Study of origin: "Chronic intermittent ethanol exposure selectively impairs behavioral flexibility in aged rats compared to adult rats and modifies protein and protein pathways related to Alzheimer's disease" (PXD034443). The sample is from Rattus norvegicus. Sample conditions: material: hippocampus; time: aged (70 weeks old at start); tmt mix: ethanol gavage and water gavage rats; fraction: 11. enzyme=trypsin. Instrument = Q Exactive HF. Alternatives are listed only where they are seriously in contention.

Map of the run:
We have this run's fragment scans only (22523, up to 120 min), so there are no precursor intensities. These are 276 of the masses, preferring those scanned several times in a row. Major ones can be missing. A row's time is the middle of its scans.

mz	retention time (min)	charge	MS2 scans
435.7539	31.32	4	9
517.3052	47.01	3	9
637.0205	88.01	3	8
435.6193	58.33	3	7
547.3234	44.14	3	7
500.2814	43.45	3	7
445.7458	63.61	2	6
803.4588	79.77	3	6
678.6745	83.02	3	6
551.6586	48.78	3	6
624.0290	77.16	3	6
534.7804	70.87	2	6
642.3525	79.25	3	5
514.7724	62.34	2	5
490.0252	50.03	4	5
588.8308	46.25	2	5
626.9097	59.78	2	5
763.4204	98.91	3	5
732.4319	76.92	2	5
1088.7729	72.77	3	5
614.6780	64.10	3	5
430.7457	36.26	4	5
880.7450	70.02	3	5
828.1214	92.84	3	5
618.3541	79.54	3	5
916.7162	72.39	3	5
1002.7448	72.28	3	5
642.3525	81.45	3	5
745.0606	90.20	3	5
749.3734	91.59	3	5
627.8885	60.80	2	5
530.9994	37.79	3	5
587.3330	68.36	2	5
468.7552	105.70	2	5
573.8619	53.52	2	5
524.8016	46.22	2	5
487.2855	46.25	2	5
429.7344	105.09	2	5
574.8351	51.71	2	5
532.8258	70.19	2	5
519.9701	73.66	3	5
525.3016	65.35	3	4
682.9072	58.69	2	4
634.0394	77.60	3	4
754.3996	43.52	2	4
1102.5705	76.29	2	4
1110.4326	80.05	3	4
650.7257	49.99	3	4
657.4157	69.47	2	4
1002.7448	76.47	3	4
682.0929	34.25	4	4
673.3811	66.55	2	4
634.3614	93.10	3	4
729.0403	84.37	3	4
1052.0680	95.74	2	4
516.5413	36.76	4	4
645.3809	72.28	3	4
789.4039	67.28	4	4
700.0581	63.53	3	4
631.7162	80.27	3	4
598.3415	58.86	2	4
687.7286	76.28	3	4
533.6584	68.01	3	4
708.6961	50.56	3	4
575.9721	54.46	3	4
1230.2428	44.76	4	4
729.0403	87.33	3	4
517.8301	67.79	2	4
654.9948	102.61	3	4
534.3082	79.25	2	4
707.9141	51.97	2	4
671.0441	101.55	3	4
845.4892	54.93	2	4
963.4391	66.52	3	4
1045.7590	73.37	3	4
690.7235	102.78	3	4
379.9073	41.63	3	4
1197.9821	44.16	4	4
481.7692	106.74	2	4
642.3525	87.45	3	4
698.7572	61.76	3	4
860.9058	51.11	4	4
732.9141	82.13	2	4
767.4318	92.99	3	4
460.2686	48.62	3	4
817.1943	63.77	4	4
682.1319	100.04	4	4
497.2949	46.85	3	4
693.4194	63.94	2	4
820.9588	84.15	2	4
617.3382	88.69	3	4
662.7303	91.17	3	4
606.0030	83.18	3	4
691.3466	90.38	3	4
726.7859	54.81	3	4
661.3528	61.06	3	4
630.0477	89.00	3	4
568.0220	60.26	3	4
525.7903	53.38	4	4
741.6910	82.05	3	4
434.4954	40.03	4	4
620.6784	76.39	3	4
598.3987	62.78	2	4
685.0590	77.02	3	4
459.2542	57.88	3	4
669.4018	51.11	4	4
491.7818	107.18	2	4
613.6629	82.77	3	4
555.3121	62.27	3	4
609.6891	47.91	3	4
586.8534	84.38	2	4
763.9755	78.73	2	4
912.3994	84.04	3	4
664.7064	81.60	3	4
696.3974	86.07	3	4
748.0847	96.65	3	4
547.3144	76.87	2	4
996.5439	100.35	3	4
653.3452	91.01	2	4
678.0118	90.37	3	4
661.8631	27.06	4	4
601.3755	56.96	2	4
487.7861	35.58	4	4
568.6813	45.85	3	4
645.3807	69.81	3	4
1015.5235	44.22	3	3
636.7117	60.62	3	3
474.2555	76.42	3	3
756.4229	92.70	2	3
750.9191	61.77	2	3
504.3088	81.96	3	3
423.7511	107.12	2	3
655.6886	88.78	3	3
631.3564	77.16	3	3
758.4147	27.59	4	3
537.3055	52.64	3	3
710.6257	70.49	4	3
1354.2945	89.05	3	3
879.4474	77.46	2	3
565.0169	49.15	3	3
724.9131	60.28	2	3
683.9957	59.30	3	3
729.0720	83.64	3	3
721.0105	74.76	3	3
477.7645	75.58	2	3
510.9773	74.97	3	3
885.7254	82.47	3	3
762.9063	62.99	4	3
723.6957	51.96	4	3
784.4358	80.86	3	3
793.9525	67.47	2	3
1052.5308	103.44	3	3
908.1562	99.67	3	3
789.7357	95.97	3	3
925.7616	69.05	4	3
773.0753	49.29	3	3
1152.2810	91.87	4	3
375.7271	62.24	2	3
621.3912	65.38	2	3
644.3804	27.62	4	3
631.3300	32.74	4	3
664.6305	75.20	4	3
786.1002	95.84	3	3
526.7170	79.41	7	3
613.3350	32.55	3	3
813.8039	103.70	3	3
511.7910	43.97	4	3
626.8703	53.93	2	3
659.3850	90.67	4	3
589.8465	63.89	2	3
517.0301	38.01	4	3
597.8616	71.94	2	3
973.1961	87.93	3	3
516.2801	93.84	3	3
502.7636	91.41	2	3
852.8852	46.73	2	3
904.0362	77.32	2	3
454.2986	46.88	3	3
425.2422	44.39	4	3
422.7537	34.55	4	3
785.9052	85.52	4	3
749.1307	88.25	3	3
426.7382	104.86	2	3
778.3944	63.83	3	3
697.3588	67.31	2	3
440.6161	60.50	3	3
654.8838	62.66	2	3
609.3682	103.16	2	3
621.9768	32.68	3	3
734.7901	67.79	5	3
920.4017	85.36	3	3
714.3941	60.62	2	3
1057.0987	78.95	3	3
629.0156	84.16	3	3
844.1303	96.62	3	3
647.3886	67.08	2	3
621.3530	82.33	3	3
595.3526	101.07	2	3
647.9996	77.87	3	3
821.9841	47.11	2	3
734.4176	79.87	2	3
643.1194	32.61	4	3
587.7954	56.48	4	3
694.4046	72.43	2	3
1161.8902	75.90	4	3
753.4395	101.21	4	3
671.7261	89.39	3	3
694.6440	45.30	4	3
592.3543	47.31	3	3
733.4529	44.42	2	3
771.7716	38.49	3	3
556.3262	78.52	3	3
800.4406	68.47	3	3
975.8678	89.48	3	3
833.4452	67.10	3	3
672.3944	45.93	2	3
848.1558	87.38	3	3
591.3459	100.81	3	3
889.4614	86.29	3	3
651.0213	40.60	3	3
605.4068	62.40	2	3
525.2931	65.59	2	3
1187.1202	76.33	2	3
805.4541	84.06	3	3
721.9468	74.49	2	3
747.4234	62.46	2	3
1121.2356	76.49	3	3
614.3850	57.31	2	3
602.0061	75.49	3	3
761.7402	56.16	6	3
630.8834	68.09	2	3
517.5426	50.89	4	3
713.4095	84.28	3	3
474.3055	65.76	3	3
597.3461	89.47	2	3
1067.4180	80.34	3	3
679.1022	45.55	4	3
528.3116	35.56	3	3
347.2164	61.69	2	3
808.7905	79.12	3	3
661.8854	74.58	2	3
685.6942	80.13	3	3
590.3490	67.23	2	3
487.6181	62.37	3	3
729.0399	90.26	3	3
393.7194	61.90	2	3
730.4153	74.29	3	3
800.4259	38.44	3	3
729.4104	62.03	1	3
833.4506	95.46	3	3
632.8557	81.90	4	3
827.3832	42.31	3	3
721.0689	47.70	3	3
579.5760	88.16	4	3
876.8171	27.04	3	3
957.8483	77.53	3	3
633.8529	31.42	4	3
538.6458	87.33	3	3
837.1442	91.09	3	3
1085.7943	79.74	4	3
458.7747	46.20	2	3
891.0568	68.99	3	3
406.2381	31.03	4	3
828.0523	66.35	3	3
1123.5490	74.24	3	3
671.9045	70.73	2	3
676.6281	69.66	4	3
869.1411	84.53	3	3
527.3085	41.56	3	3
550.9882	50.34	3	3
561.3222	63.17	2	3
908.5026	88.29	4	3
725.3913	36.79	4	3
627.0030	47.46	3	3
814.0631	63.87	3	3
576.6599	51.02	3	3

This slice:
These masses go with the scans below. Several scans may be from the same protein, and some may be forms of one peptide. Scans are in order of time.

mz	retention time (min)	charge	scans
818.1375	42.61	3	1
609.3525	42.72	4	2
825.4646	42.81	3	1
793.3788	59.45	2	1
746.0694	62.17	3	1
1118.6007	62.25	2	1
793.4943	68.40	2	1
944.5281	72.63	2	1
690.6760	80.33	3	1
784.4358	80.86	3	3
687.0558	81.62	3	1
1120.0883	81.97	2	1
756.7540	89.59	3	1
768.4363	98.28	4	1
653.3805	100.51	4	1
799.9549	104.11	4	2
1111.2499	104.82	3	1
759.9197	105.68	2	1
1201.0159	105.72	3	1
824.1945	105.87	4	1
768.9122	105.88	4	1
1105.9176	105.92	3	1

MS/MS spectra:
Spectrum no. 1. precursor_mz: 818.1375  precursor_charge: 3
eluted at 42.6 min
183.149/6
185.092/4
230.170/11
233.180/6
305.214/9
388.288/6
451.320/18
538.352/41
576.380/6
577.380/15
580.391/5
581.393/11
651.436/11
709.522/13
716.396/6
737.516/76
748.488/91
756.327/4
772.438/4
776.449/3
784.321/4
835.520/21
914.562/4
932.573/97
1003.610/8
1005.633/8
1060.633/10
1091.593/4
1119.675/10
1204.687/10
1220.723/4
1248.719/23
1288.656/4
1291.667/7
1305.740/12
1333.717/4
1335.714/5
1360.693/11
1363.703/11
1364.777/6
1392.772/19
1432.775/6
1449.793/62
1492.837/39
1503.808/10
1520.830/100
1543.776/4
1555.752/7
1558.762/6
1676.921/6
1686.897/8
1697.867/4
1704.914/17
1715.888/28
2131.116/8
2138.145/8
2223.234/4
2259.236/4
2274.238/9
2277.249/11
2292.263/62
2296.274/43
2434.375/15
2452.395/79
Peak annotations:
internal-PS: 185.09
cleaved tag: 305.21
y1: 451.32
y2: 538.35
y3: 651.44
a1: 709.52
b9-18^2: 716.40
b1: 737.52
y4: 748.49
y5: 835.52
y6-18: 914.56
y6: 932.57
y7: 1003.61
b4: 1005.63
y8: 1060.63
b5: 1119.68
y10: 1204.69
a6: 1220.72
b6: 1248.72
b7: 1305.74
y11: 1333.72
a8: 1364.78
b8: 1392.77
b9-17: 1432.78
b9: 1449.79
a10: 1492.84
b10-17: 1503.81
b10: 1520.83
a12: 1676.92
b12-18: 1686.90
y15-18: 1697.87
b12: 1704.91
y15: 1715.89
precursor: 2452.40
Plausible peptides: {"[TMTpro]-K[TMTpro]PGNNEGSGAPSPLSK[TMTpro]": "99%"}
From: Clathrin coat assembly protein AP180 (Snap91, Q05140)

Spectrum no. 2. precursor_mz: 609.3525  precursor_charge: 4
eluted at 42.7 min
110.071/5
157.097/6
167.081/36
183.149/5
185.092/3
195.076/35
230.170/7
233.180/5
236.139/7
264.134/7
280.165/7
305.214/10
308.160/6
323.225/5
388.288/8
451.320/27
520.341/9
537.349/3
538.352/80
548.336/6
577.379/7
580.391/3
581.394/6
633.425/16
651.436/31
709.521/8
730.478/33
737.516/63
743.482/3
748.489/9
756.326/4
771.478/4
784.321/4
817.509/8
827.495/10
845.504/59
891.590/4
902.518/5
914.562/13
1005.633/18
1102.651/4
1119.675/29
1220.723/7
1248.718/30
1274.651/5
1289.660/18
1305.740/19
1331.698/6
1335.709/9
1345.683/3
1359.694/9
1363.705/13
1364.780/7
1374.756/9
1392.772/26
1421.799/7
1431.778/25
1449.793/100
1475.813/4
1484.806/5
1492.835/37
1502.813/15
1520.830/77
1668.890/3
Against scan 1, the neutral mass is about 18.01 Da lighter. Recurring here: that scan's b7, b8, b9, b10, y1, y2, y3 and y4. Shifted by that mass: that scan's y5 to 817.51, y6 to 914.56.
Peak annotations:
internal-PS[Dehydrated]: 167.08
internal-PS[Dehydrated]P: 264.13
internal-S[Dehydrated]PL: 280.17
cleaved tag: 305.21
y1: 451.32
y2-18: 520.34
y2: 538.35
y3-18: 633.43
y3: 651.44
a1: 709.52
y4-18: 730.48
b1: 737.52
y4: 748.49
y5: 817.51
b3: 891.59
y6: 914.56
b4: 1005.63
b5-17: 1102.65
b5: 1119.68
a6: 1220.72
b6: 1248.72
b7: 1305.74
a8: 1364.78
b8-18: 1374.76
b8: 1392.77
a9: 1421.80
b9-18: 1431.78
b9: 1449.79
a10: 1492.84
b10-18: 1502.81
b10: 1520.83
b12-18: 1668.89
Plausible peptides: {"[TMTpro]-K[TMTpro]PGNNEGSGAPS[Dehydrated]PLSK[TMTpro]": "85%"}
From: Clathrin coat assembly protein AP180 (Snap91, Q05140)

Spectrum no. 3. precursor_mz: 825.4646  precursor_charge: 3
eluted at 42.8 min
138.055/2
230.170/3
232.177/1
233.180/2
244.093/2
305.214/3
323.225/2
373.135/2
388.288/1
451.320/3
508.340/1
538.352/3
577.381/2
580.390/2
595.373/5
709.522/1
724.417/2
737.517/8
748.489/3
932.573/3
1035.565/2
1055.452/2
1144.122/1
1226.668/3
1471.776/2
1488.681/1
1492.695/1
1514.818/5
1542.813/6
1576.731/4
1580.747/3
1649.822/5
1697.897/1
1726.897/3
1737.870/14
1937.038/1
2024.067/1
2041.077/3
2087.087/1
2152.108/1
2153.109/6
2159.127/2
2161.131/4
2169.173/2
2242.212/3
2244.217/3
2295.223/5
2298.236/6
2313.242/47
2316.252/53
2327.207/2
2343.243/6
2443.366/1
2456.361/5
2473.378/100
Peak annotations:
cleaved tag: 305.21
y1: 451.32
y2: 538.35
a1: 709.52
b1: 737.52
y4: 748.49
y6: 932.57
b9: 1471.78
a10: 1514.82
b10: 1542.81
b12: 1726.90
y15: 1737.87
b14: 1937.04
b15: 2024.07
Plausible peptides: {"[TMTpro]-K[TMTpro]PGNNEGSGAPSPLSK[TMTpro] and a sodium ion in place of a proton (+21.982 Da), position not fixed by the fragments": "40%"}
From: Clathrin coat assembly protein AP180 (Snap91, Q05140), if the peptide is right

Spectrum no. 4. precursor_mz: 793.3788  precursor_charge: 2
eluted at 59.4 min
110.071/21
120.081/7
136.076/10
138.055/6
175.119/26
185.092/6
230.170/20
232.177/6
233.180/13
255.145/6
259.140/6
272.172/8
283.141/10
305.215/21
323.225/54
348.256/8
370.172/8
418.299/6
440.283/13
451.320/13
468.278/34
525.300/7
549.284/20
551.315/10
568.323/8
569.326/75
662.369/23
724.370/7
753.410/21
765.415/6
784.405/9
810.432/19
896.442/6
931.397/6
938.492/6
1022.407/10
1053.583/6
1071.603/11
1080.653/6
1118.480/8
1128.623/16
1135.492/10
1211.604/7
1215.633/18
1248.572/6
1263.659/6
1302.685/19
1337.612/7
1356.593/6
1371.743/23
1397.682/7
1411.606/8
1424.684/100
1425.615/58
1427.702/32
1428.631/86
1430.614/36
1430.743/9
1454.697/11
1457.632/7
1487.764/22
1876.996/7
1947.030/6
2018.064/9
Peak annotations:
imm(Y): 136.08
y1: 175.12
cleaved tag: 305.22
a1: 440.28
b1: 468.28
b5: 1022.41
y8: 1118.48
b6: 1135.49
b7: 1248.57
Plausible peptides: {"[TMTpro]-YM[Dioxidation]AC[Carbamidomethyl]C[Carbamidomethyl]LLYR": "40%"}
From: Tubulin alpha-1A chain (Tuba1a, P68370) (or a close relative), if the peptide is right

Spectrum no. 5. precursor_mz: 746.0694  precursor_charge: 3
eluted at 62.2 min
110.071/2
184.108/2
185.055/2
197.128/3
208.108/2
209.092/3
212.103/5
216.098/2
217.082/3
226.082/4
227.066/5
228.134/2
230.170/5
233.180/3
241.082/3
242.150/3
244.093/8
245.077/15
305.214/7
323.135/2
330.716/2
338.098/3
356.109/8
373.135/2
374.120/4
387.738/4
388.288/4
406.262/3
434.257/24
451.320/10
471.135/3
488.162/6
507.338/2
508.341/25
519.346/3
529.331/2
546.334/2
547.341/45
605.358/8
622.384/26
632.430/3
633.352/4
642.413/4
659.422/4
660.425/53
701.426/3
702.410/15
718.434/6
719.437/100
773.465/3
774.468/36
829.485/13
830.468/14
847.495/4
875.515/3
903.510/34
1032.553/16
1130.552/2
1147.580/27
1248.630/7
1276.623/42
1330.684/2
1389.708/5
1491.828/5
Peak annotations:
internal-PN-28: 184.11
internal-PN: 212.10
internal-NE-28: 216.10
internal-ED-28: 217.08
internal-NE-18: 226.08
internal-ED-18: 227.07
internal-LN: 228.13
internal-IQ: 242.15
internal-NE: 244.09
internal-ED: 245.08
cleaved tag: 305.21
internal-EED-18: 356.11
internal-NEE: 373.14
internal-EED: 374.12
a1: 406.26
b1: 434.26
y1: 451.32
internal-NEED: 488.16
y2: 508.34
a2: 519.35
b2-18: 529.33
b2: 547.34
y3-17: 605.36
y3: 622.38
a3: 632.43
b3-18: 642.41
b3: 660.43
y4-18: 701.43
y4-17: 702.41
y4: 719.44
b4: 774.47
y5-17: 830.47
y5: 847.50
a5: 875.52
b5: 903.51
b6: 1032.55
b7-17: 1130.55
b7: 1147.58
a8: 1248.63
b8: 1276.62
b9: 1389.71
Plausible peptides: {"[TMTpro]-EILNEEDEIQPNGK[TMTpro]": "99%"}
From: Fatty acid CoA ligase Acsl3 (Acsl3, Q63151)

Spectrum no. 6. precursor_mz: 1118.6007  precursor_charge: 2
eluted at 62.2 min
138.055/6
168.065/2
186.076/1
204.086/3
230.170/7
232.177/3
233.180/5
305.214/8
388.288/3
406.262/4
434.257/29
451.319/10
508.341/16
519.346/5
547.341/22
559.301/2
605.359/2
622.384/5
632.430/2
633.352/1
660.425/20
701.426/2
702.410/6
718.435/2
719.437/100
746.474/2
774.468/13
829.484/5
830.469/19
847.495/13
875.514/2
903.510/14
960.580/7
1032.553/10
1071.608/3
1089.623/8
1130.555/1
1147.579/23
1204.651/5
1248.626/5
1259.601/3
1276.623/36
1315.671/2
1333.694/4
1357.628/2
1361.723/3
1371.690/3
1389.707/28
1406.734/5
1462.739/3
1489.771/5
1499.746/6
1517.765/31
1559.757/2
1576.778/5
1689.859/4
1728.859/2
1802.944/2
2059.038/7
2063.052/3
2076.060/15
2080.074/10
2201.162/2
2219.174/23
The same neutral mass as scan 5, in a different charge state and at about the same time. Shared peaks include that scan's b7, b8, b9, y1, y2, y3, y4 and y5.
Peak annotations:
cleaved tag: 305.21
a1: 406.26
b1: 434.26
y1: 451.32
y2: 508.34
a2: 519.35
b2: 547.34
y3-17: 605.36
y3: 622.38
a3: 632.43
b3: 660.43
y4-18: 701.43
y4-17: 702.41
y4: 719.44
a4: 746.47
b4: 774.47
y5-17: 830.47
y5: 847.50
a5: 875.51
b5: 903.51
y6: 960.58
b6: 1032.55
y7-18: 1071.61
y7: 1089.62
b7-17: 1130.56
b7: 1147.58
y8: 1204.65
a8: 1248.63
b8-17: 1259.60
b8: 1276.62
y9-18: 1315.67
y9: 1333.69
b9-18: 1371.69
b9: 1389.71
y10: 1462.74
a10: 1489.77
b10-18: 1499.75
b10: 1517.77
y11-17: 1559.76
y11: 1576.78
y12: 1689.86
b12: 1728.86
y13: 1802.94
Plausible peptides: {"[TMTpro]-EILNEEDEIQPNGK[TMTpro]": "99%"}
From: Fatty acid CoA ligase Acsl3 (Acsl3, Q63151)

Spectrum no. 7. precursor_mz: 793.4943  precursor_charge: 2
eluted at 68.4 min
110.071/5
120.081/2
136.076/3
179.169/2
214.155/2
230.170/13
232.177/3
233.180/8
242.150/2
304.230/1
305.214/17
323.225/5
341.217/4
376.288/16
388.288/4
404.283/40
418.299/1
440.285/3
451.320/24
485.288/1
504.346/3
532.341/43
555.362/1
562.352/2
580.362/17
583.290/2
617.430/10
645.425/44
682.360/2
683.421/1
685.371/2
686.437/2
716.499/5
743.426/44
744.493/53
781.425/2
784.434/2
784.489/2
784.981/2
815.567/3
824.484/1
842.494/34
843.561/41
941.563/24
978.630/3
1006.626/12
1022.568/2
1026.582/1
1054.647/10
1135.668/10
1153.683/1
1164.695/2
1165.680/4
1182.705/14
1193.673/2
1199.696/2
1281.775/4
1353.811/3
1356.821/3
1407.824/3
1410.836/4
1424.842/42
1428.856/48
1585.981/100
Peak annotations:
imm(Y): 136.08
internal-QI-28: 214.16
internal-QI: 242.15
cleaved tag: 305.21
internal-QIV: 341.22
a1: 376.29
b1: 404.28
internal-QIVV: 440.29
y1: 451.32
a2: 504.35
b2: 532.34
y2-18: 562.35
y2: 580.36
a3: 617.43
b3: 645.43
a4: 716.50
y3: 743.43
b4: 744.49
precursor-18^2: 784.49
precursor-17^2: 784.98
a5: 815.57
y4-18: 824.48
y4: 842.49
b5: 843.56
y5: 941.56
a6: 978.63
b6: 1006.63
y6: 1054.65
b7: 1135.67
y7-18: 1164.70
y7-17: 1165.68
y7: 1182.71
precursor: 1585.98
Plausible peptides: {"[TMTpro]-VQIVVYEK[TMTpro]": "99%"}
From: Pcyox1l protein (Pcyox1l, B5DEI0)

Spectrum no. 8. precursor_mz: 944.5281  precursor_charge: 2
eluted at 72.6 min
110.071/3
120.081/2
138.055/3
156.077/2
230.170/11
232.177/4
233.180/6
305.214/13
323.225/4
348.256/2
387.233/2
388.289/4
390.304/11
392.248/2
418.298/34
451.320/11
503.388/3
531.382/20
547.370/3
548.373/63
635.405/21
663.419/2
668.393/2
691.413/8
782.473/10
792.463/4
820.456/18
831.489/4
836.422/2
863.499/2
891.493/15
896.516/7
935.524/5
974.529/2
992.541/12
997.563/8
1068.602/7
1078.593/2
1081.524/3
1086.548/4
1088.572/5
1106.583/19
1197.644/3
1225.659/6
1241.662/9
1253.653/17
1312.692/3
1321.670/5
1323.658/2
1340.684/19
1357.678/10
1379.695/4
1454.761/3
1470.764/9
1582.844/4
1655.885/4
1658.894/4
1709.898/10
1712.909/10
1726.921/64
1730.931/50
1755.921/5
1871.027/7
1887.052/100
Peak annotations:
imm(F): 120.08
cleaved tag: 305.21
a1: 390.30
b1: 418.30
y1: 451.32
a2: 503.39
b2: 531.38
y2: 548.37
y3: 635.41
a3: 663.42
b3: 691.41
y4: 782.47
a4: 792.46
b4: 820.46
a5: 863.50
b5: 891.49
y5: 896.52
precursor-18^2: 935.52
b6-18: 974.53
b6: 992.54
y6: 997.56
y7: 1068.60
a7: 1078.59
b7-18: 1088.57
b7: 1106.58
y8: 1197.64
a8: 1225.66
b8: 1253.65
a9: 1312.69
b9-17: 1323.66
b9: 1340.68
y9: 1357.68
y10: 1470.76
Plausible peptides: {"[TMTpro]-LIC[Carbamidomethyl]EATNFSPK[TMTpro]": "99%"}
From: Igh-6 protein (Igh-6, Q569B3)

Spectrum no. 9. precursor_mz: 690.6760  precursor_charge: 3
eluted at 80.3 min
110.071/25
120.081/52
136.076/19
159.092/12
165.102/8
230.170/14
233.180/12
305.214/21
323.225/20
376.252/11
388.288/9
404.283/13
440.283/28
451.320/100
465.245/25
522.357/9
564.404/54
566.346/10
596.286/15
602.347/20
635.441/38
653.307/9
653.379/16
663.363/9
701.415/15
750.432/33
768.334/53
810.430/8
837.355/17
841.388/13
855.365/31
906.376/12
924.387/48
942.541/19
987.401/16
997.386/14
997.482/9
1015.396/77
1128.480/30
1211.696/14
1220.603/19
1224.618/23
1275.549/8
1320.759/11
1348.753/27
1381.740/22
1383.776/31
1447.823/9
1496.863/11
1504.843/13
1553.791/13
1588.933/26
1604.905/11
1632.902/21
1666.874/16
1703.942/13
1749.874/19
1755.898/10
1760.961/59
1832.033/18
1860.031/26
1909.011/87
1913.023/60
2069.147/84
Peak annotations:
imm(F): 120.08
cleaved tag: 305.21
y1: 451.32
b1: 465.25
y2: 564.40
b2: 596.29
y3: 635.44
b3: 653.31
b4: 768.33
b5-18: 837.36
b5: 855.37
y5: 942.54
a6: 987.40
b6-18: 997.39
b6: 1015.40
b7: 1128.48
b8: 1275.55
Plausible peptides: {"[TMTpro]-C[Carbamidomethyl]MGDSC[Carbamidomethyl]IFC[Carbamidomethyl]ALK[TMTpro]": "99%"}
From: Ubiquitin carboxyl-terminal hydrolase 54 (Usp54, Q6IE24)

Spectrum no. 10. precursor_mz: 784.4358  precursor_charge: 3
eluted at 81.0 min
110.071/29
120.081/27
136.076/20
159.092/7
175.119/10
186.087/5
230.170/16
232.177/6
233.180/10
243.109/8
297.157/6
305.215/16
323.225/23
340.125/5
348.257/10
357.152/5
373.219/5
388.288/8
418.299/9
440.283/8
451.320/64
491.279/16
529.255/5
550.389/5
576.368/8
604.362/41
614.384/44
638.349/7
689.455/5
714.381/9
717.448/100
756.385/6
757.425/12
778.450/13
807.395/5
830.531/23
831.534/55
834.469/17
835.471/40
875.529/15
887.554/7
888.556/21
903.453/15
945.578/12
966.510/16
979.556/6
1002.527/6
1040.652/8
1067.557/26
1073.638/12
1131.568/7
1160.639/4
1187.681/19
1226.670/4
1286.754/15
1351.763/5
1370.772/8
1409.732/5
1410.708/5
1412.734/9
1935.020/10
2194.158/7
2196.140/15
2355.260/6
Peak annotations:
imm(Y): 136.08
internal-GGQ: 243.11
cleaved tag: 305.22
internal-GGQN: 357.15
y1: 451.32
b2: 491.28
a3: 576.37
b3: 604.36
y2: 614.38
a4: 689.46
b4: 717.45
b5: 830.53
y4: 834.47
b6: 887.55
Plausible peptides: {"[TMTpro]-GEILIGGQNVTMGYYK[TMTpro]": "99%"}
From: Fatty acid CoA ligase Acsl3 (Acsl3, Q63151)

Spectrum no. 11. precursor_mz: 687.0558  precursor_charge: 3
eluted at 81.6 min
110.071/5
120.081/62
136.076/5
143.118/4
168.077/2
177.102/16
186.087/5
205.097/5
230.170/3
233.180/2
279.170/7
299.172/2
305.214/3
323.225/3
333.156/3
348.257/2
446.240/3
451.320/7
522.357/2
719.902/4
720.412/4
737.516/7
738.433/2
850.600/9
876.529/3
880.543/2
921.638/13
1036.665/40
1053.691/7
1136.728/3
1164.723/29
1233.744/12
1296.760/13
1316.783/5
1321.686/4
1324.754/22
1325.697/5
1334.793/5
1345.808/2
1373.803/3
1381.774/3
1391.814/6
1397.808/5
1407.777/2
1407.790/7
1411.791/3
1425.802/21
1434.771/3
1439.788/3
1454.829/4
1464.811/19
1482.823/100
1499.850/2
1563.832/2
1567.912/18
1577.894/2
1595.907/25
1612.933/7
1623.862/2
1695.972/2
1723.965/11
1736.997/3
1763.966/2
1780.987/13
Peak annotations:
imm(F): 120.08
internal-GF-28: 177.10
internal-QG: 186.09
internal-GF: 205.10
y2: 279.17
internal-GLQ: 299.17
cleaved tag: 305.21
internal-QGF: 333.16
y4-18: 446.24
b1: 737.52
b2: 850.60
b3: 921.64
b4: 1036.67
a5: 1136.73
b5: 1164.72
a6: 1296.76
b6: 1324.75
a7: 1397.81
b7-18: 1407.79
b7: 1425.80
a8: 1454.83
b8-18: 1464.81
b8: 1482.82
a9: 1567.91
b9-18: 1577.89
b9: 1595.91
a10: 1695.97
b10: 1723.97
b11-17: 1763.97
b11: 1780.99
Plausible peptides: {"[TMTpro]-K[TMTpro]LADQC[Carbamidomethyl]TGLQGFL": "99%"}
From: Tubulin alpha-1A chain (Tuba1a, P68370) (or a close relative)

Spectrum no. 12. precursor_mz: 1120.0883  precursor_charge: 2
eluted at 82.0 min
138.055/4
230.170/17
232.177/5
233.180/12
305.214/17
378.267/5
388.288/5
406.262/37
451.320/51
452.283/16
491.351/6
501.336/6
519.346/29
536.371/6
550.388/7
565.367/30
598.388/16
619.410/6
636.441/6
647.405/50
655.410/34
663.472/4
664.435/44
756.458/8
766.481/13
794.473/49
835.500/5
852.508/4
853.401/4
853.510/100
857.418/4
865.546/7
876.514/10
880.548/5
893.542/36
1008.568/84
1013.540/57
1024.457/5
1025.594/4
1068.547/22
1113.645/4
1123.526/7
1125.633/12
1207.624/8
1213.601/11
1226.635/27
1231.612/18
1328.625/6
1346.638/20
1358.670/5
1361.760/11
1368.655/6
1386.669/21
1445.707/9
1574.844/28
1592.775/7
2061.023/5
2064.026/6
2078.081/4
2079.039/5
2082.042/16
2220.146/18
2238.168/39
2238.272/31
Peak annotations:
cleaved tag: 305.21
a1: 378.27
b1: 406.26
y1: 451.32
a2: 491.35
b2-18: 501.34
b2: 519.35
y2: 598.39
a3: 619.41
b3: 647.41
y3: 655.41
y4: 756.46
a4: 766.48
b4: 794.47
y5-18: 835.50
y5: 853.51
a5: 865.55
b5-17: 876.51
b5: 893.54
b6: 1008.57
y6: 1013.54
y7-18: 1213.60
b7: 1226.64
y7: 1231.61
y8-18: 1328.63
y8: 1346.64
a8: 1358.67
b8-18: 1368.66
b8: 1386.67
y9: 1445.71
y10: 1592.78
Plausible peptides: {"[TMTpro]-TIQFVDW[Dioxidation]C[Carbamidomethyl]PTGFK[TMTpro]": "90%"}
From: Tubulin alpha-1A chain (Tuba1a, P68370) (or a close relative)

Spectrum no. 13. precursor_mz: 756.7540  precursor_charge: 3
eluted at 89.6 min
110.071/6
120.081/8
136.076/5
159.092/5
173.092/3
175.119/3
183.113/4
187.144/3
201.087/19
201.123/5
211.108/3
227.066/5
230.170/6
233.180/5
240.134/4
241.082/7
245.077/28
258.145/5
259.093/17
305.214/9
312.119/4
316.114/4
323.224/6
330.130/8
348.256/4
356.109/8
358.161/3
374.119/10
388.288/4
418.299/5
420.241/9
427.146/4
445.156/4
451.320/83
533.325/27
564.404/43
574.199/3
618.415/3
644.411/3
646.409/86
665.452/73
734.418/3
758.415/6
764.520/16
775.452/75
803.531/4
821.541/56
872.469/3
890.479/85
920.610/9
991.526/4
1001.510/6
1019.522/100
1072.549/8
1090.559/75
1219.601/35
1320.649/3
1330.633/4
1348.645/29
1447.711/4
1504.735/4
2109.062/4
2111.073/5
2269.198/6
Peak annotations:
internal-EA-28: 173.09
internal-VT-18: 183.11
internal-EA: 201.09
internal-VT: 201.12
internal-ED-18: 227.07
internal-GVT-18: 240.13
internal-EE-18: 241.08
internal-ED: 245.08
internal-GVT: 258.15
internal-EE: 259.09
cleaved tag: 305.21
internal-EAE-18: 312.12
internal-DEA: 316.11
internal-EAE: 330.13
internal-EDE-18: 356.11
internal-IED: 358.16
internal-EDE: 374.12
b1: 420.24
internal-EDEA: 445.16
y1: 451.32
b2: 533.33
y2: 564.40
a3: 618.42
b3: 646.41
y3: 665.45
y4: 764.52
b4: 775.45
y5-18: 803.53
y5: 821.54
b5-18: 872.47
b5: 890.48
y6: 920.61
a6: 991.53
b6-18: 1001.51
b6: 1019.52
b7-18: 1072.55
b7: 1090.56
b8: 1219.60
a9: 1320.65
b9-18: 1330.63
b9: 1348.65
b10: 1447.71
b11: 1504.74
Plausible peptides: {"[TMTpro]-DLIEDEAEEVGVTLK[TMTpro]": "99%"}
From: Interleukin-1 receptor-associated kinase 1 (Irak1, A0A0G2JYX9)

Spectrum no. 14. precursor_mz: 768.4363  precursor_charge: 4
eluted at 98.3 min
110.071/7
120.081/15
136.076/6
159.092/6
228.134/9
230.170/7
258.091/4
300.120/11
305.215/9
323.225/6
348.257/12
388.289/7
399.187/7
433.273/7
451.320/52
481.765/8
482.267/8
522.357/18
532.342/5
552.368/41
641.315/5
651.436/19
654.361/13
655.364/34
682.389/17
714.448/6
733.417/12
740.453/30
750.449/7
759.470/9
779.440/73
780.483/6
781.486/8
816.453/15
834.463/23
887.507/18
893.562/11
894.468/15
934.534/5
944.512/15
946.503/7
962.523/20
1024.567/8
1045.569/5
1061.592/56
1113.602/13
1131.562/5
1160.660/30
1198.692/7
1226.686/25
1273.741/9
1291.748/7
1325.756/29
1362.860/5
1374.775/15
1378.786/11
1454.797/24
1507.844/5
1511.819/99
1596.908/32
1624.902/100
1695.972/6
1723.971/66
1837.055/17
Peak annotations:
imm(H): 110.07
imm(F): 120.08
internal-LN: 228.13
internal-PC[Carbamidomethyl]: 258.09
cleaved tag: 305.22
y1: 451.32
y2: 522.36
y3: 682.39
b4-17: 733.42
b4: 750.45
y4: 779.44
b5: 887.51
y5: 894.47
b7: 1113.60
a8: 1198.69
b8: 1226.69
b9: 1325.76
b10: 1454.80
b11: 1511.82
a12: 1596.91
b12: 1624.90
a13: 1695.97
b13: 1723.97
b14: 1837.06
Plausible peptides: {"[TMTpro]-FALNHPELVEGLVLINIDPC[Carbamidomethyl]AK[TMTpro]": "99%"}
From: Protein NDRG3 (Ndrg3, Q6AYR2)

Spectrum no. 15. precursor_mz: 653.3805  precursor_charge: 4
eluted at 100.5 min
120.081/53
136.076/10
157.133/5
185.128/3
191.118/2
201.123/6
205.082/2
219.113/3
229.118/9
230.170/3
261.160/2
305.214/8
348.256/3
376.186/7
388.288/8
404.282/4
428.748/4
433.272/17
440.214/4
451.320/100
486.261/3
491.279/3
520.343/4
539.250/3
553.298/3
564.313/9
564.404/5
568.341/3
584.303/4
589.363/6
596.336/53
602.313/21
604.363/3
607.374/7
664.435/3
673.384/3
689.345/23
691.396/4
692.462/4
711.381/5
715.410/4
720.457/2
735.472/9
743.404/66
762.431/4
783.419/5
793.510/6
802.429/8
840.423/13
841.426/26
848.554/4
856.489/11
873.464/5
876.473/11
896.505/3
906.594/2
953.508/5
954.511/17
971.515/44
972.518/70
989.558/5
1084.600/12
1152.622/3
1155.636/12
Peak annotations:
imm(Y): 136.08
cleaved tag: 305.21
a1: 348.26
internal-PDIN: 440.21
y1: 451.32
b2: 491.28
internal-PDINI: 553.30
y2: 564.40
b3: 604.36
b4-18: 673.38
b4: 691.40
y4: 692.46
b5: 762.43
y5: 793.51
b6: 876.47
y6: 906.59
b7: 989.56
b8: 1152.62
Plausible peptides: {"[TMTpro]-ADISANIYPDINIITGALK[TMTpro]": "99%"}
From: Beta-chimaerin (Chn2, Q03070)

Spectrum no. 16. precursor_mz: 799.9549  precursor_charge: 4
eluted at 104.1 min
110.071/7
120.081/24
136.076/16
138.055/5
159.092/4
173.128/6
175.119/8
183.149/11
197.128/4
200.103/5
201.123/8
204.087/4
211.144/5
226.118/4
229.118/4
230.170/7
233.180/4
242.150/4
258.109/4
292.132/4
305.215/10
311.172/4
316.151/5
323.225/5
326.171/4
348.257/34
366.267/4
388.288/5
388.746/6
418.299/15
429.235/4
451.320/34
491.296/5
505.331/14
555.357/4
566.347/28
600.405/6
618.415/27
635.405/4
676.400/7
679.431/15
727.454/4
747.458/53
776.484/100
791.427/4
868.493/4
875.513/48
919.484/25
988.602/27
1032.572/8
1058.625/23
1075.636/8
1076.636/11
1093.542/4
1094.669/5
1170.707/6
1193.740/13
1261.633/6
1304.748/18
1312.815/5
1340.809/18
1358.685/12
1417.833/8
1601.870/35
Peak annotations:
imm(Y): 136.08
internal-SL-28: 173.13
internal-PL-28: 183.15
internal-VP: 197.13
internal-AQ: 200.10
internal-SL: 201.12
internal-PL: 211.14
internal-LD: 229.12
internal-QL: 242.15
internal-EQ: 258.11
internal-YQ: 292.13
cleaved tag: 305.22
internal-SLD: 316.15
internal-PLD: 326.17
y4^2: 388.75
b1: 418.30
internal-LSLD: 429.24
y1: 451.32
b2: 505.33
y2: 566.35
b3-18: 600.41
b3: 618.42
y3: 679.43
b4: 747.46
y4: 776.48
b5: 875.51
b6: 988.60
b7: 1075.64
b8-18: 1170.71
Plausible peptides: {"[TMTpro]-LSLEQLSLDLYQGTGSLAQVPLDK[TMTpro]": "90%"}
From: Autophagy related 2B (Atg2b, F1MAF8)

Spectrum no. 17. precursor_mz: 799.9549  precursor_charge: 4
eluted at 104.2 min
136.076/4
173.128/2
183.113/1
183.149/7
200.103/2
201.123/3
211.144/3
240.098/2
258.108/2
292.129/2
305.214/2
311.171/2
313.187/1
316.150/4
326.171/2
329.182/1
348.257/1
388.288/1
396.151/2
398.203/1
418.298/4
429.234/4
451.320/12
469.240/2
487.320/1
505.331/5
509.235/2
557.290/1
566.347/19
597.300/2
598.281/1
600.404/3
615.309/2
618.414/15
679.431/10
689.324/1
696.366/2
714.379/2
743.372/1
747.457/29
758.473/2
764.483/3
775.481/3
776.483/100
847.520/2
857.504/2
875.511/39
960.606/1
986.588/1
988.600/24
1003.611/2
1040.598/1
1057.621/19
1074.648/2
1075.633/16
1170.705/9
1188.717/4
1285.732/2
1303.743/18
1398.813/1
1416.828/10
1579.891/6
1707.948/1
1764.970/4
Same precursor as scan 16 and at about the same time. The peaks in common include scan 16's b4, b5, b6, b7, y1, y2, y3 and y4.
Peak annotations:
imm(Y): 136.08
internal-SL-28: 173.13
internal-SL-18: 183.11
internal-PL-28: 183.15
internal-AQ: 200.10
internal-SL: 201.12
internal-PL: 211.14
internal-EQ-18: 240.10
internal-EQ: 258.11
internal-YQ: 292.13
cleaved tag: 305.21
internal-QLS-18: 311.17
internal-LAQ: 313.19
internal-SLD: 316.15
internal-PLD: 326.17
internal-QLS: 329.18
b1: 418.30
internal-LSLD: 429.23
y1: 451.32
b2-18: 487.32
b2: 505.33
y2: 566.35
b3-18: 600.40
b3: 618.41
y3: 679.43
b4: 747.46
y4-18: 758.47
y4: 776.48
a5: 847.52
b5-18: 857.50
b5: 875.51
a6: 960.61
y6-17: 986.59
b6: 988.60
y6: 1003.61
b7-18: 1057.62
y7: 1074.65
b7: 1075.63
b8-18: 1170.71
b8: 1188.72
b9-18: 1285.73
b9: 1303.74
b10-18: 1398.81
b10: 1416.83
b11: 1579.89
b12: 1707.95
b13: 1764.97
Plausible peptides: {"[TMTpro]-LSLEQLSLDLYQGTGSLAQVPLDK[TMTpro]": "99%"}
From: Autophagy related 2B (Atg2b, F1MAF8)

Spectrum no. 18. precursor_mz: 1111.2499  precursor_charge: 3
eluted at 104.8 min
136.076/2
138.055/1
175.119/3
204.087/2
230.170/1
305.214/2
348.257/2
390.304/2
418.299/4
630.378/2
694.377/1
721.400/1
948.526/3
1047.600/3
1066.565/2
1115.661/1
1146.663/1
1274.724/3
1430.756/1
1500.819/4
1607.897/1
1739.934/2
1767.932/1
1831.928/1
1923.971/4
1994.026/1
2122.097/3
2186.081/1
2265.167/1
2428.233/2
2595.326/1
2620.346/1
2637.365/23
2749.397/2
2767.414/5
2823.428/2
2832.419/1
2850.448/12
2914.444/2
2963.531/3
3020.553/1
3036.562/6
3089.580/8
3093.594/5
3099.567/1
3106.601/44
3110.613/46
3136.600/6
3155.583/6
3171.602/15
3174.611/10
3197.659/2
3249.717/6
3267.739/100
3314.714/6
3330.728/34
Peak annotations:
imm(Y): 136.08
y1: 175.12
cleaved tag: 305.21
a1: 390.30
b1: 418.30
b3-64: 630.38
b3: 694.38
y6: 721.40
y9: 948.53
y10: 1047.60
y11: 1146.66
y12: 1274.72
b9: 1430.76
y14: 1500.82
b11-64: 1607.90
b12-64: 1767.93
b12: 1831.93
b14-64: 1994.03
b15-64: 2122.10
b15: 2186.08
y20: 2265.17
y21: 2428.23
y23-18: 2620.35
y24-18: 2749.40
y24: 2767.41
y25-64: 2850.45
y25: 2914.44
Plausible peptides: {"[TMTpro]-LM[Oxidation]EPIYLVEIQC[Carbamidomethyl]PEQVVGGIYGVLNR with a sodium ion in place of a proton (+21.982 Da) (unlocalised)": "40%"}
From: Elongation factor 2 (Eef2, P05197), if the peptide is right

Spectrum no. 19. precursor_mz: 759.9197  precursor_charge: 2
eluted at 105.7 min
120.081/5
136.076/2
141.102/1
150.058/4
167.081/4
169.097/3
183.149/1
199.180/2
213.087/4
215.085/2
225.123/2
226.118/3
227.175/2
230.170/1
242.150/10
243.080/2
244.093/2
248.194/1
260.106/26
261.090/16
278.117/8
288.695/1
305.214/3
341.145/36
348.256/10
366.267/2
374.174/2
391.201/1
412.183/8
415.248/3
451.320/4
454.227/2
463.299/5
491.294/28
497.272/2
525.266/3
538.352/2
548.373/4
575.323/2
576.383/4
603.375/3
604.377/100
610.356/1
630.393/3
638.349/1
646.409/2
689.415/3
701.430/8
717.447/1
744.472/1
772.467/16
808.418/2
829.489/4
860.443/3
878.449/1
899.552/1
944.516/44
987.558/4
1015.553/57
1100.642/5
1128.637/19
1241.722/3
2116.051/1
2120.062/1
Peak annotations:
internal-PA-28: 141.10
y1: 150.06
internal-PA: 169.10
internal-LL-28: 199.18
internal-PAG: 226.12
internal-LL: 227.18
internal-LQ: 242.15
internal-AGD: 244.09
y2-18: 260.11
y2-17: 261.09
y2: 278.12
cleaved tag: 305.21
internal-PAGD: 341.15
y3-17: 374.17
y3: 391.20
internal-PAGDA: 412.18
a1: 463.30
b1: 491.29
internal-PAGDAL: 525.27
y5: 575.32
a2: 576.38
b2: 604.38
b3: 701.43
a4: 744.47
b4: 772.47
b5: 829.49
b6: 944.52
a7: 987.56
b7: 1015.55
a8: 1100.64
b8: 1128.64
b9: 1241.72
Plausible peptides: {"[TMTpro]-WLPAGDALLQM": "99%"}
From: Elongation factor 2 (Eef2, P05197)

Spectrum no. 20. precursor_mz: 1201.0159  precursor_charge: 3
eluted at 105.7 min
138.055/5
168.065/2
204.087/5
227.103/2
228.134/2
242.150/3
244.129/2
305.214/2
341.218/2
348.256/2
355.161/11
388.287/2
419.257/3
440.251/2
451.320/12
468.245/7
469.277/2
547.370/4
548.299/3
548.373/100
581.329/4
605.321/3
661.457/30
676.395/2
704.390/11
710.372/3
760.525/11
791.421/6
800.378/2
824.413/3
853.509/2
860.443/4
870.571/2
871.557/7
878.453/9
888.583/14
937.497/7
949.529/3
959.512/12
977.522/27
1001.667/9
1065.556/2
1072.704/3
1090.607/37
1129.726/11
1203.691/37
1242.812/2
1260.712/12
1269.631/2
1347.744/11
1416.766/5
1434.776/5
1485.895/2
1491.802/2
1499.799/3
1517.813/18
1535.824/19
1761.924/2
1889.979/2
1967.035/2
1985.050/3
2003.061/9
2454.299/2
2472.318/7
Peak annotations:
internal-PE: 227.10
internal-NL: 228.13
internal-QL: 242.15
internal-GVS: 244.13
cleaved tag: 305.21
internal-IQV: 341.22
internal-PEQ: 355.16
b1: 419.26
y1: 451.32
internal-PEQL: 468.25
b2: 548.30
y2: 548.37
internal-PEQLI: 581.33
b3: 605.32
y3: 661.46
a4: 676.40
b4: 704.39
internal-PEQLIE: 710.37
y4: 760.53
b5: 791.42
b6-18: 860.44
y5-17: 871.56
b6: 878.45
y5: 888.58
a7: 949.53
b7-18: 959.51
b7: 977.52
y6: 1001.67
y7: 1072.70
b8: 1090.61
y8: 1129.73
b9: 1203.69
y9: 1242.81
b10: 1260.71
b11: 1347.74
b12-18: 1416.77
b12: 1434.78
y11: 1485.90
b13-18: 1517.81
b13: 1535.82
b15: 1761.92
b16: 1889.98
b17-18: 1985.05
b17: 2003.06
b21-18: 2454.30
b21: 2472.32
Plausible peptides: {"[TMTpro]-NEGVSSVLLGSSTPEQLIENLGAIQVLPK[TMTpro]": "99%"}
From: Voltage-gated potassium channel subunit beta-1 (Kcnab1, P63144)

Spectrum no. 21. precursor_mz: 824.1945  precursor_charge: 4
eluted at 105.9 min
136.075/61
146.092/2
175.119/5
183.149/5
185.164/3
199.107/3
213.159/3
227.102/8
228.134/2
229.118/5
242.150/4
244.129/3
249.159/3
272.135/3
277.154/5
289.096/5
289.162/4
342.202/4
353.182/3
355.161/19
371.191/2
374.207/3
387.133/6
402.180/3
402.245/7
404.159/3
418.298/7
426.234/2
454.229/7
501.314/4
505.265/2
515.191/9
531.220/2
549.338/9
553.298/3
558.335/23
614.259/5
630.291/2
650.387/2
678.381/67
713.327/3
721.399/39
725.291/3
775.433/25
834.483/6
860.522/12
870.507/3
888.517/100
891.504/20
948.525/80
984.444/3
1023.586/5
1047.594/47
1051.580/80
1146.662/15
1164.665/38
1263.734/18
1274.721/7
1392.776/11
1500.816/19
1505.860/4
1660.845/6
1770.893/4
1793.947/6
Peak annotations:
imm(Y): 136.08
y1: 175.12
internal-LV-28: 185.16
internal-EP-28: 199.11
internal-LV: 213.16
internal-EP: 227.10
internal-QV: 228.13
internal-VE: 229.12
internal-IQ: 242.15
internal-IY-28: 249.16
y2-17: 272.14
internal-IY: 277.15
internal-QC[Carbamidomethyl]: 289.10
y2: 289.16
internal-LVE: 342.20
internal-EIQ-18: 353.18
internal-PEQ: 355.16
internal-EIQ: 371.19
internal-PIY: 374.21
internal-C[Carbamidomethyl]PE: 387.13
internal-IQC[Carbamidomethyl]: 402.18
y3: 402.25
b1: 418.30
internal-PEQV: 454.23
y4: 501.31
internal-YLVE: 505.27
internal-QC[Carbamidomethyl]PE: 515.19
internal-EIQC[Carbamidomethyl]: 531.22
b2: 549.34
internal-PEQVV: 553.30
y5: 558.34
a3: 650.39
b3: 678.38
y6: 721.40
b4: 775.43
y7: 834.48
a5: 860.52
b5-18: 870.51
b5: 888.52
y8: 891.50
y9: 948.53
a6: 1023.59
y10: 1047.59
b6: 1051.58
y11: 1146.66
b7: 1164.67
b8: 1263.73
y12: 1274.72
b9: 1392.78
y14: 1500.82
b10: 1505.86
y15: 1660.85
y16-18: 1770.89
b12: 1793.95
Plausible peptides: {"[TMTpro]-LMEPIYLVEIQC[Carbamidomethyl]PEQVVGGIYGVLNR": "99%"}
From: Elongation factor 2 (Eef2, P05197)

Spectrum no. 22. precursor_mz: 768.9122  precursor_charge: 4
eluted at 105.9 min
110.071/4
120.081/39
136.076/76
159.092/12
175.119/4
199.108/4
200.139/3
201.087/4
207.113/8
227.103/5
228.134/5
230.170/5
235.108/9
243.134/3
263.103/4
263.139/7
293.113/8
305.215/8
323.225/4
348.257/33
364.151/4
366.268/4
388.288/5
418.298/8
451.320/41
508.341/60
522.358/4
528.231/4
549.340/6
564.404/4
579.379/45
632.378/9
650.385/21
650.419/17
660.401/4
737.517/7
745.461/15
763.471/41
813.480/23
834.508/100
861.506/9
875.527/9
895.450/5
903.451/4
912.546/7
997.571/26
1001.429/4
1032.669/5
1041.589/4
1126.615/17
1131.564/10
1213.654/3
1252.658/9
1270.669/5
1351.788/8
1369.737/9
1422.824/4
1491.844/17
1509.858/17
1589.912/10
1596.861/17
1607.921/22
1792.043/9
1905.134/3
Peak annotations:
imm(F): 120.08
imm(Y): 136.08
internal-NL-28: 200.14
internal-AE: 201.09
internal-AY-28: 207.11
internal-NL: 228.13
internal-AY: 235.11
internal-FD: 263.10
internal-VY: 263.14
internal-YE: 293.11
cleaved tag: 305.22
internal-AYE: 364.15
b1: 418.30
y1: 451.32
y2: 508.34
b2: 549.34
y3: 579.38
b3-18: 632.38
b3: 650.39
y4: 650.42
b4-18: 745.46
b4: 763.47
y5: 813.48
b5: 834.51
y6: 912.55
b6: 997.57
y7: 1041.59
b7: 1126.62
b8: 1213.65
b9-18: 1252.66
b9: 1270.67
b10: 1369.74
b12: 1596.86
Plausible peptides: {"[TMTpro]-LMTIAYESGVNLFDTAEVYAAGK[TMTpro] picked at isotope +1": "99%"}
From: Voltage-gated potassium channel subunit beta-1 (Kcnab1, P63144)

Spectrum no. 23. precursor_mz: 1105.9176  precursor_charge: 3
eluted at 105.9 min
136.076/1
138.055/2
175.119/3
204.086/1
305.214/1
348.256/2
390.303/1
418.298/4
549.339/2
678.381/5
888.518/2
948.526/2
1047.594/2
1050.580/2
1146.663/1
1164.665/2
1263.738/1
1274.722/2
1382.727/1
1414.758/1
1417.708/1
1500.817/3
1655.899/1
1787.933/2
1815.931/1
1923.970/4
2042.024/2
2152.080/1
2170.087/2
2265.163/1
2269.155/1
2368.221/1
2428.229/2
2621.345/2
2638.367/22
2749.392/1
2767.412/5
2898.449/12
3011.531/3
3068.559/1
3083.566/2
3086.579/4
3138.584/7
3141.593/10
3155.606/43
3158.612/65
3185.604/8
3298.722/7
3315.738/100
Against scan 21, the neutral mass is about 21.98 Da heavier. The peaks in common include scan 21's b7, b8, y1, y9, y10, y11, y12 and y14. Moved by the same mass: that scan's b9 to 1414.76, b12 to 1815.93.
Peak annotations:
imm(Y): 136.08
y1: 175.12
cleaved tag: 305.21
a1: 390.30
b1: 418.30
b2: 549.34
b3: 678.38
b5: 888.52
y9: 948.53
y10: 1047.59
y11: 1146.66
b7: 1164.67
b8: 1263.74
y12: 1274.72
b9: 1414.76
y14: 1500.82
b11: 1655.90
a12: 1787.93
b12: 1815.93
b14: 2042.02
y19: 2152.08
b15: 2170.09
y20: 2265.16
b16: 2269.16
b17: 2368.22
y21: 2428.23
y23-17: 2621.35
y23: 2638.37
y24-18: 2749.39
y24: 2767.41
y25: 2898.45
precursor: 3315.74
Plausible peptides: {"[TMTpro]-LMEPIYLVEIQC[Carbamidomethyl]PEQVVGGIYGVLNR and a sodium ion in place of a proton (+21.982 Da), position not fixed by the fragments": "90%"}
From: Elongation factor 2 (Eef2, P05197)

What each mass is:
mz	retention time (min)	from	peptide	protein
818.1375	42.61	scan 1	[TMTpro]-K[TMTpro]PGNNEGSGAPSPLSK[TMTpro]	Snap91
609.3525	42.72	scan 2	[TMTpro]-K[TMTpro]PGNNEGSGAPS[Dehydrated]PLSK[TMTpro]	Snap91
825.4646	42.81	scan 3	[TMTpro]-K[TMTpro]PGNNEGSGAPSPLSK[TMTpro] with a sodium ion in place of a proton (+21.982 Da) (unlocalised) (only a guess)	Snap91, if the peptide is right
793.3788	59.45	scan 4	[TMTpro]-YM[Dioxidation]AC[Carbamidomethyl]C[Carbamidomethyl]LLYR (only a guess)	Tuba1a (or a close relative), if the peptide is right
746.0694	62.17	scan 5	[TMTpro]-EILNEEDEIQPNGK[TMTpro]	Acsl3
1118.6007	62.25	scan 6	[TMTpro]-EILNEEDEIQPNGK[TMTpro]	Acsl3
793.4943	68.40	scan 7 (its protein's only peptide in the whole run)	[TMTpro]-VQIVVYEK[TMTpro]	Pcyox1l (rests on one peptide)
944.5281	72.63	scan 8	[TMTpro]-LIC[Carbamidomethyl]EATNFSPK[TMTpro]	Igh-6
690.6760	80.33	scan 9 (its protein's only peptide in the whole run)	[TMTpro]-C[Carbamidomethyl]MGDSC[Carbamidomethyl]IFC[Carbamidomethyl]ALK[TMTpro]	Usp54 (rests on one peptide)
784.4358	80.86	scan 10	[TMTpro]-GEILIGGQNVTMGYYK[TMTpro]	Acsl3
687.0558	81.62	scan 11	[TMTpro]-K[TMTpro]LADQC[Carbamidomethyl]TGLQGFL	Tuba1a (or a close relative)
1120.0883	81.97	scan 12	[TMTpro]-TIQFVDW[Dioxidation]C[Carbamidomethyl]PTGFK[TMTpro]	Tuba1a (or a close relative)
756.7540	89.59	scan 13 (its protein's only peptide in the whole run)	[TMTpro]-DLIEDEAEEVGVTLK[TMTpro]	Irak1 (rests on one peptide)
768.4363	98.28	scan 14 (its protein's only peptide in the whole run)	[TMTpro]-FALNHPELVEGLVLINIDPC[Carbamidomethyl]AK[TMTpro]	Ndrg3 (rests on one peptide)
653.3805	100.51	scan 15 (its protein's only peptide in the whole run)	[TMTpro]-ADISANIYPDINIITGALK[TMTpro]	Chn2 (rests on one peptide)
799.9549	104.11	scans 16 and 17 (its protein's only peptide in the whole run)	[TMTpro]-LSLEQLSLDLYQGTGSLAQVPLDK[TMTpro]	Atg2b (rests on one peptide)
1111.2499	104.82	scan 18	[TMTpro]-LM[Oxidation]EPIYLVEIQC[Carbamidomethyl]PEQVVGGIYGVLNR plus a sodium ion in place of a proton (+21.982 Da), site not determined (only a guess)	Eef2, if the peptide is right
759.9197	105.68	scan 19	[TMTpro]-WLPAGDALLQM	Eef2
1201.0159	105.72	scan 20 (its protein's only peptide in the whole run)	[TMTpro]-NEGVSSVLLGSSTPEQLIENLGAIQVLPK[TMTpro]	Kcnab1 (rests on one peptide)
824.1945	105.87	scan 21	[TMTpro]-LMEPIYLVEIQC[Carbamidomethyl]PEQVVGGIYGVLNR	Eef2
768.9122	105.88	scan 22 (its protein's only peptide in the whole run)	[TMTpro]-LMTIAYESGVNLFDTAEVYAAGK[TMTpro] picked at isotope +1	Kcnab1 (rests on one peptide)
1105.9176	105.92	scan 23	[TMTpro]-LMEPIYLVEIQC[Carbamidomethyl]PEQVVGGIYGVLNR with a sodium ion in place of a proton (+21.982 Da); the site is not settled	Eef2

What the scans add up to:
- Scans 5, 6 and 10: 2 peptides of Fatty acid CoA ligase Acsl3 (Acsl3, Q63151). These scans cover residues 109-122 and 526-541 of its 720 residues.
- Scans 11 and 12: 2 peptides of Tubulin alpha-1A chain (Tuba1a, P68370). These scans cover residues 124-136 and 340-352 of its 451 residues. Each could also come from a close relative. Scan 4 may belong here too.
- Scans 19, 21 and 23: 2 peptides of Elongation factor 2 (Eef2, P05197). These scans cover residues 343-353 and 740-765 of its 858 residues. Scan 18 may belong here too.
- Scans 20 and 22: 2 peptides of Voltage-gated potassium channel subunit beta-1 (Kcnab1, P63144). These scans cover residues 106-128 and 348-376 of its 401 residues.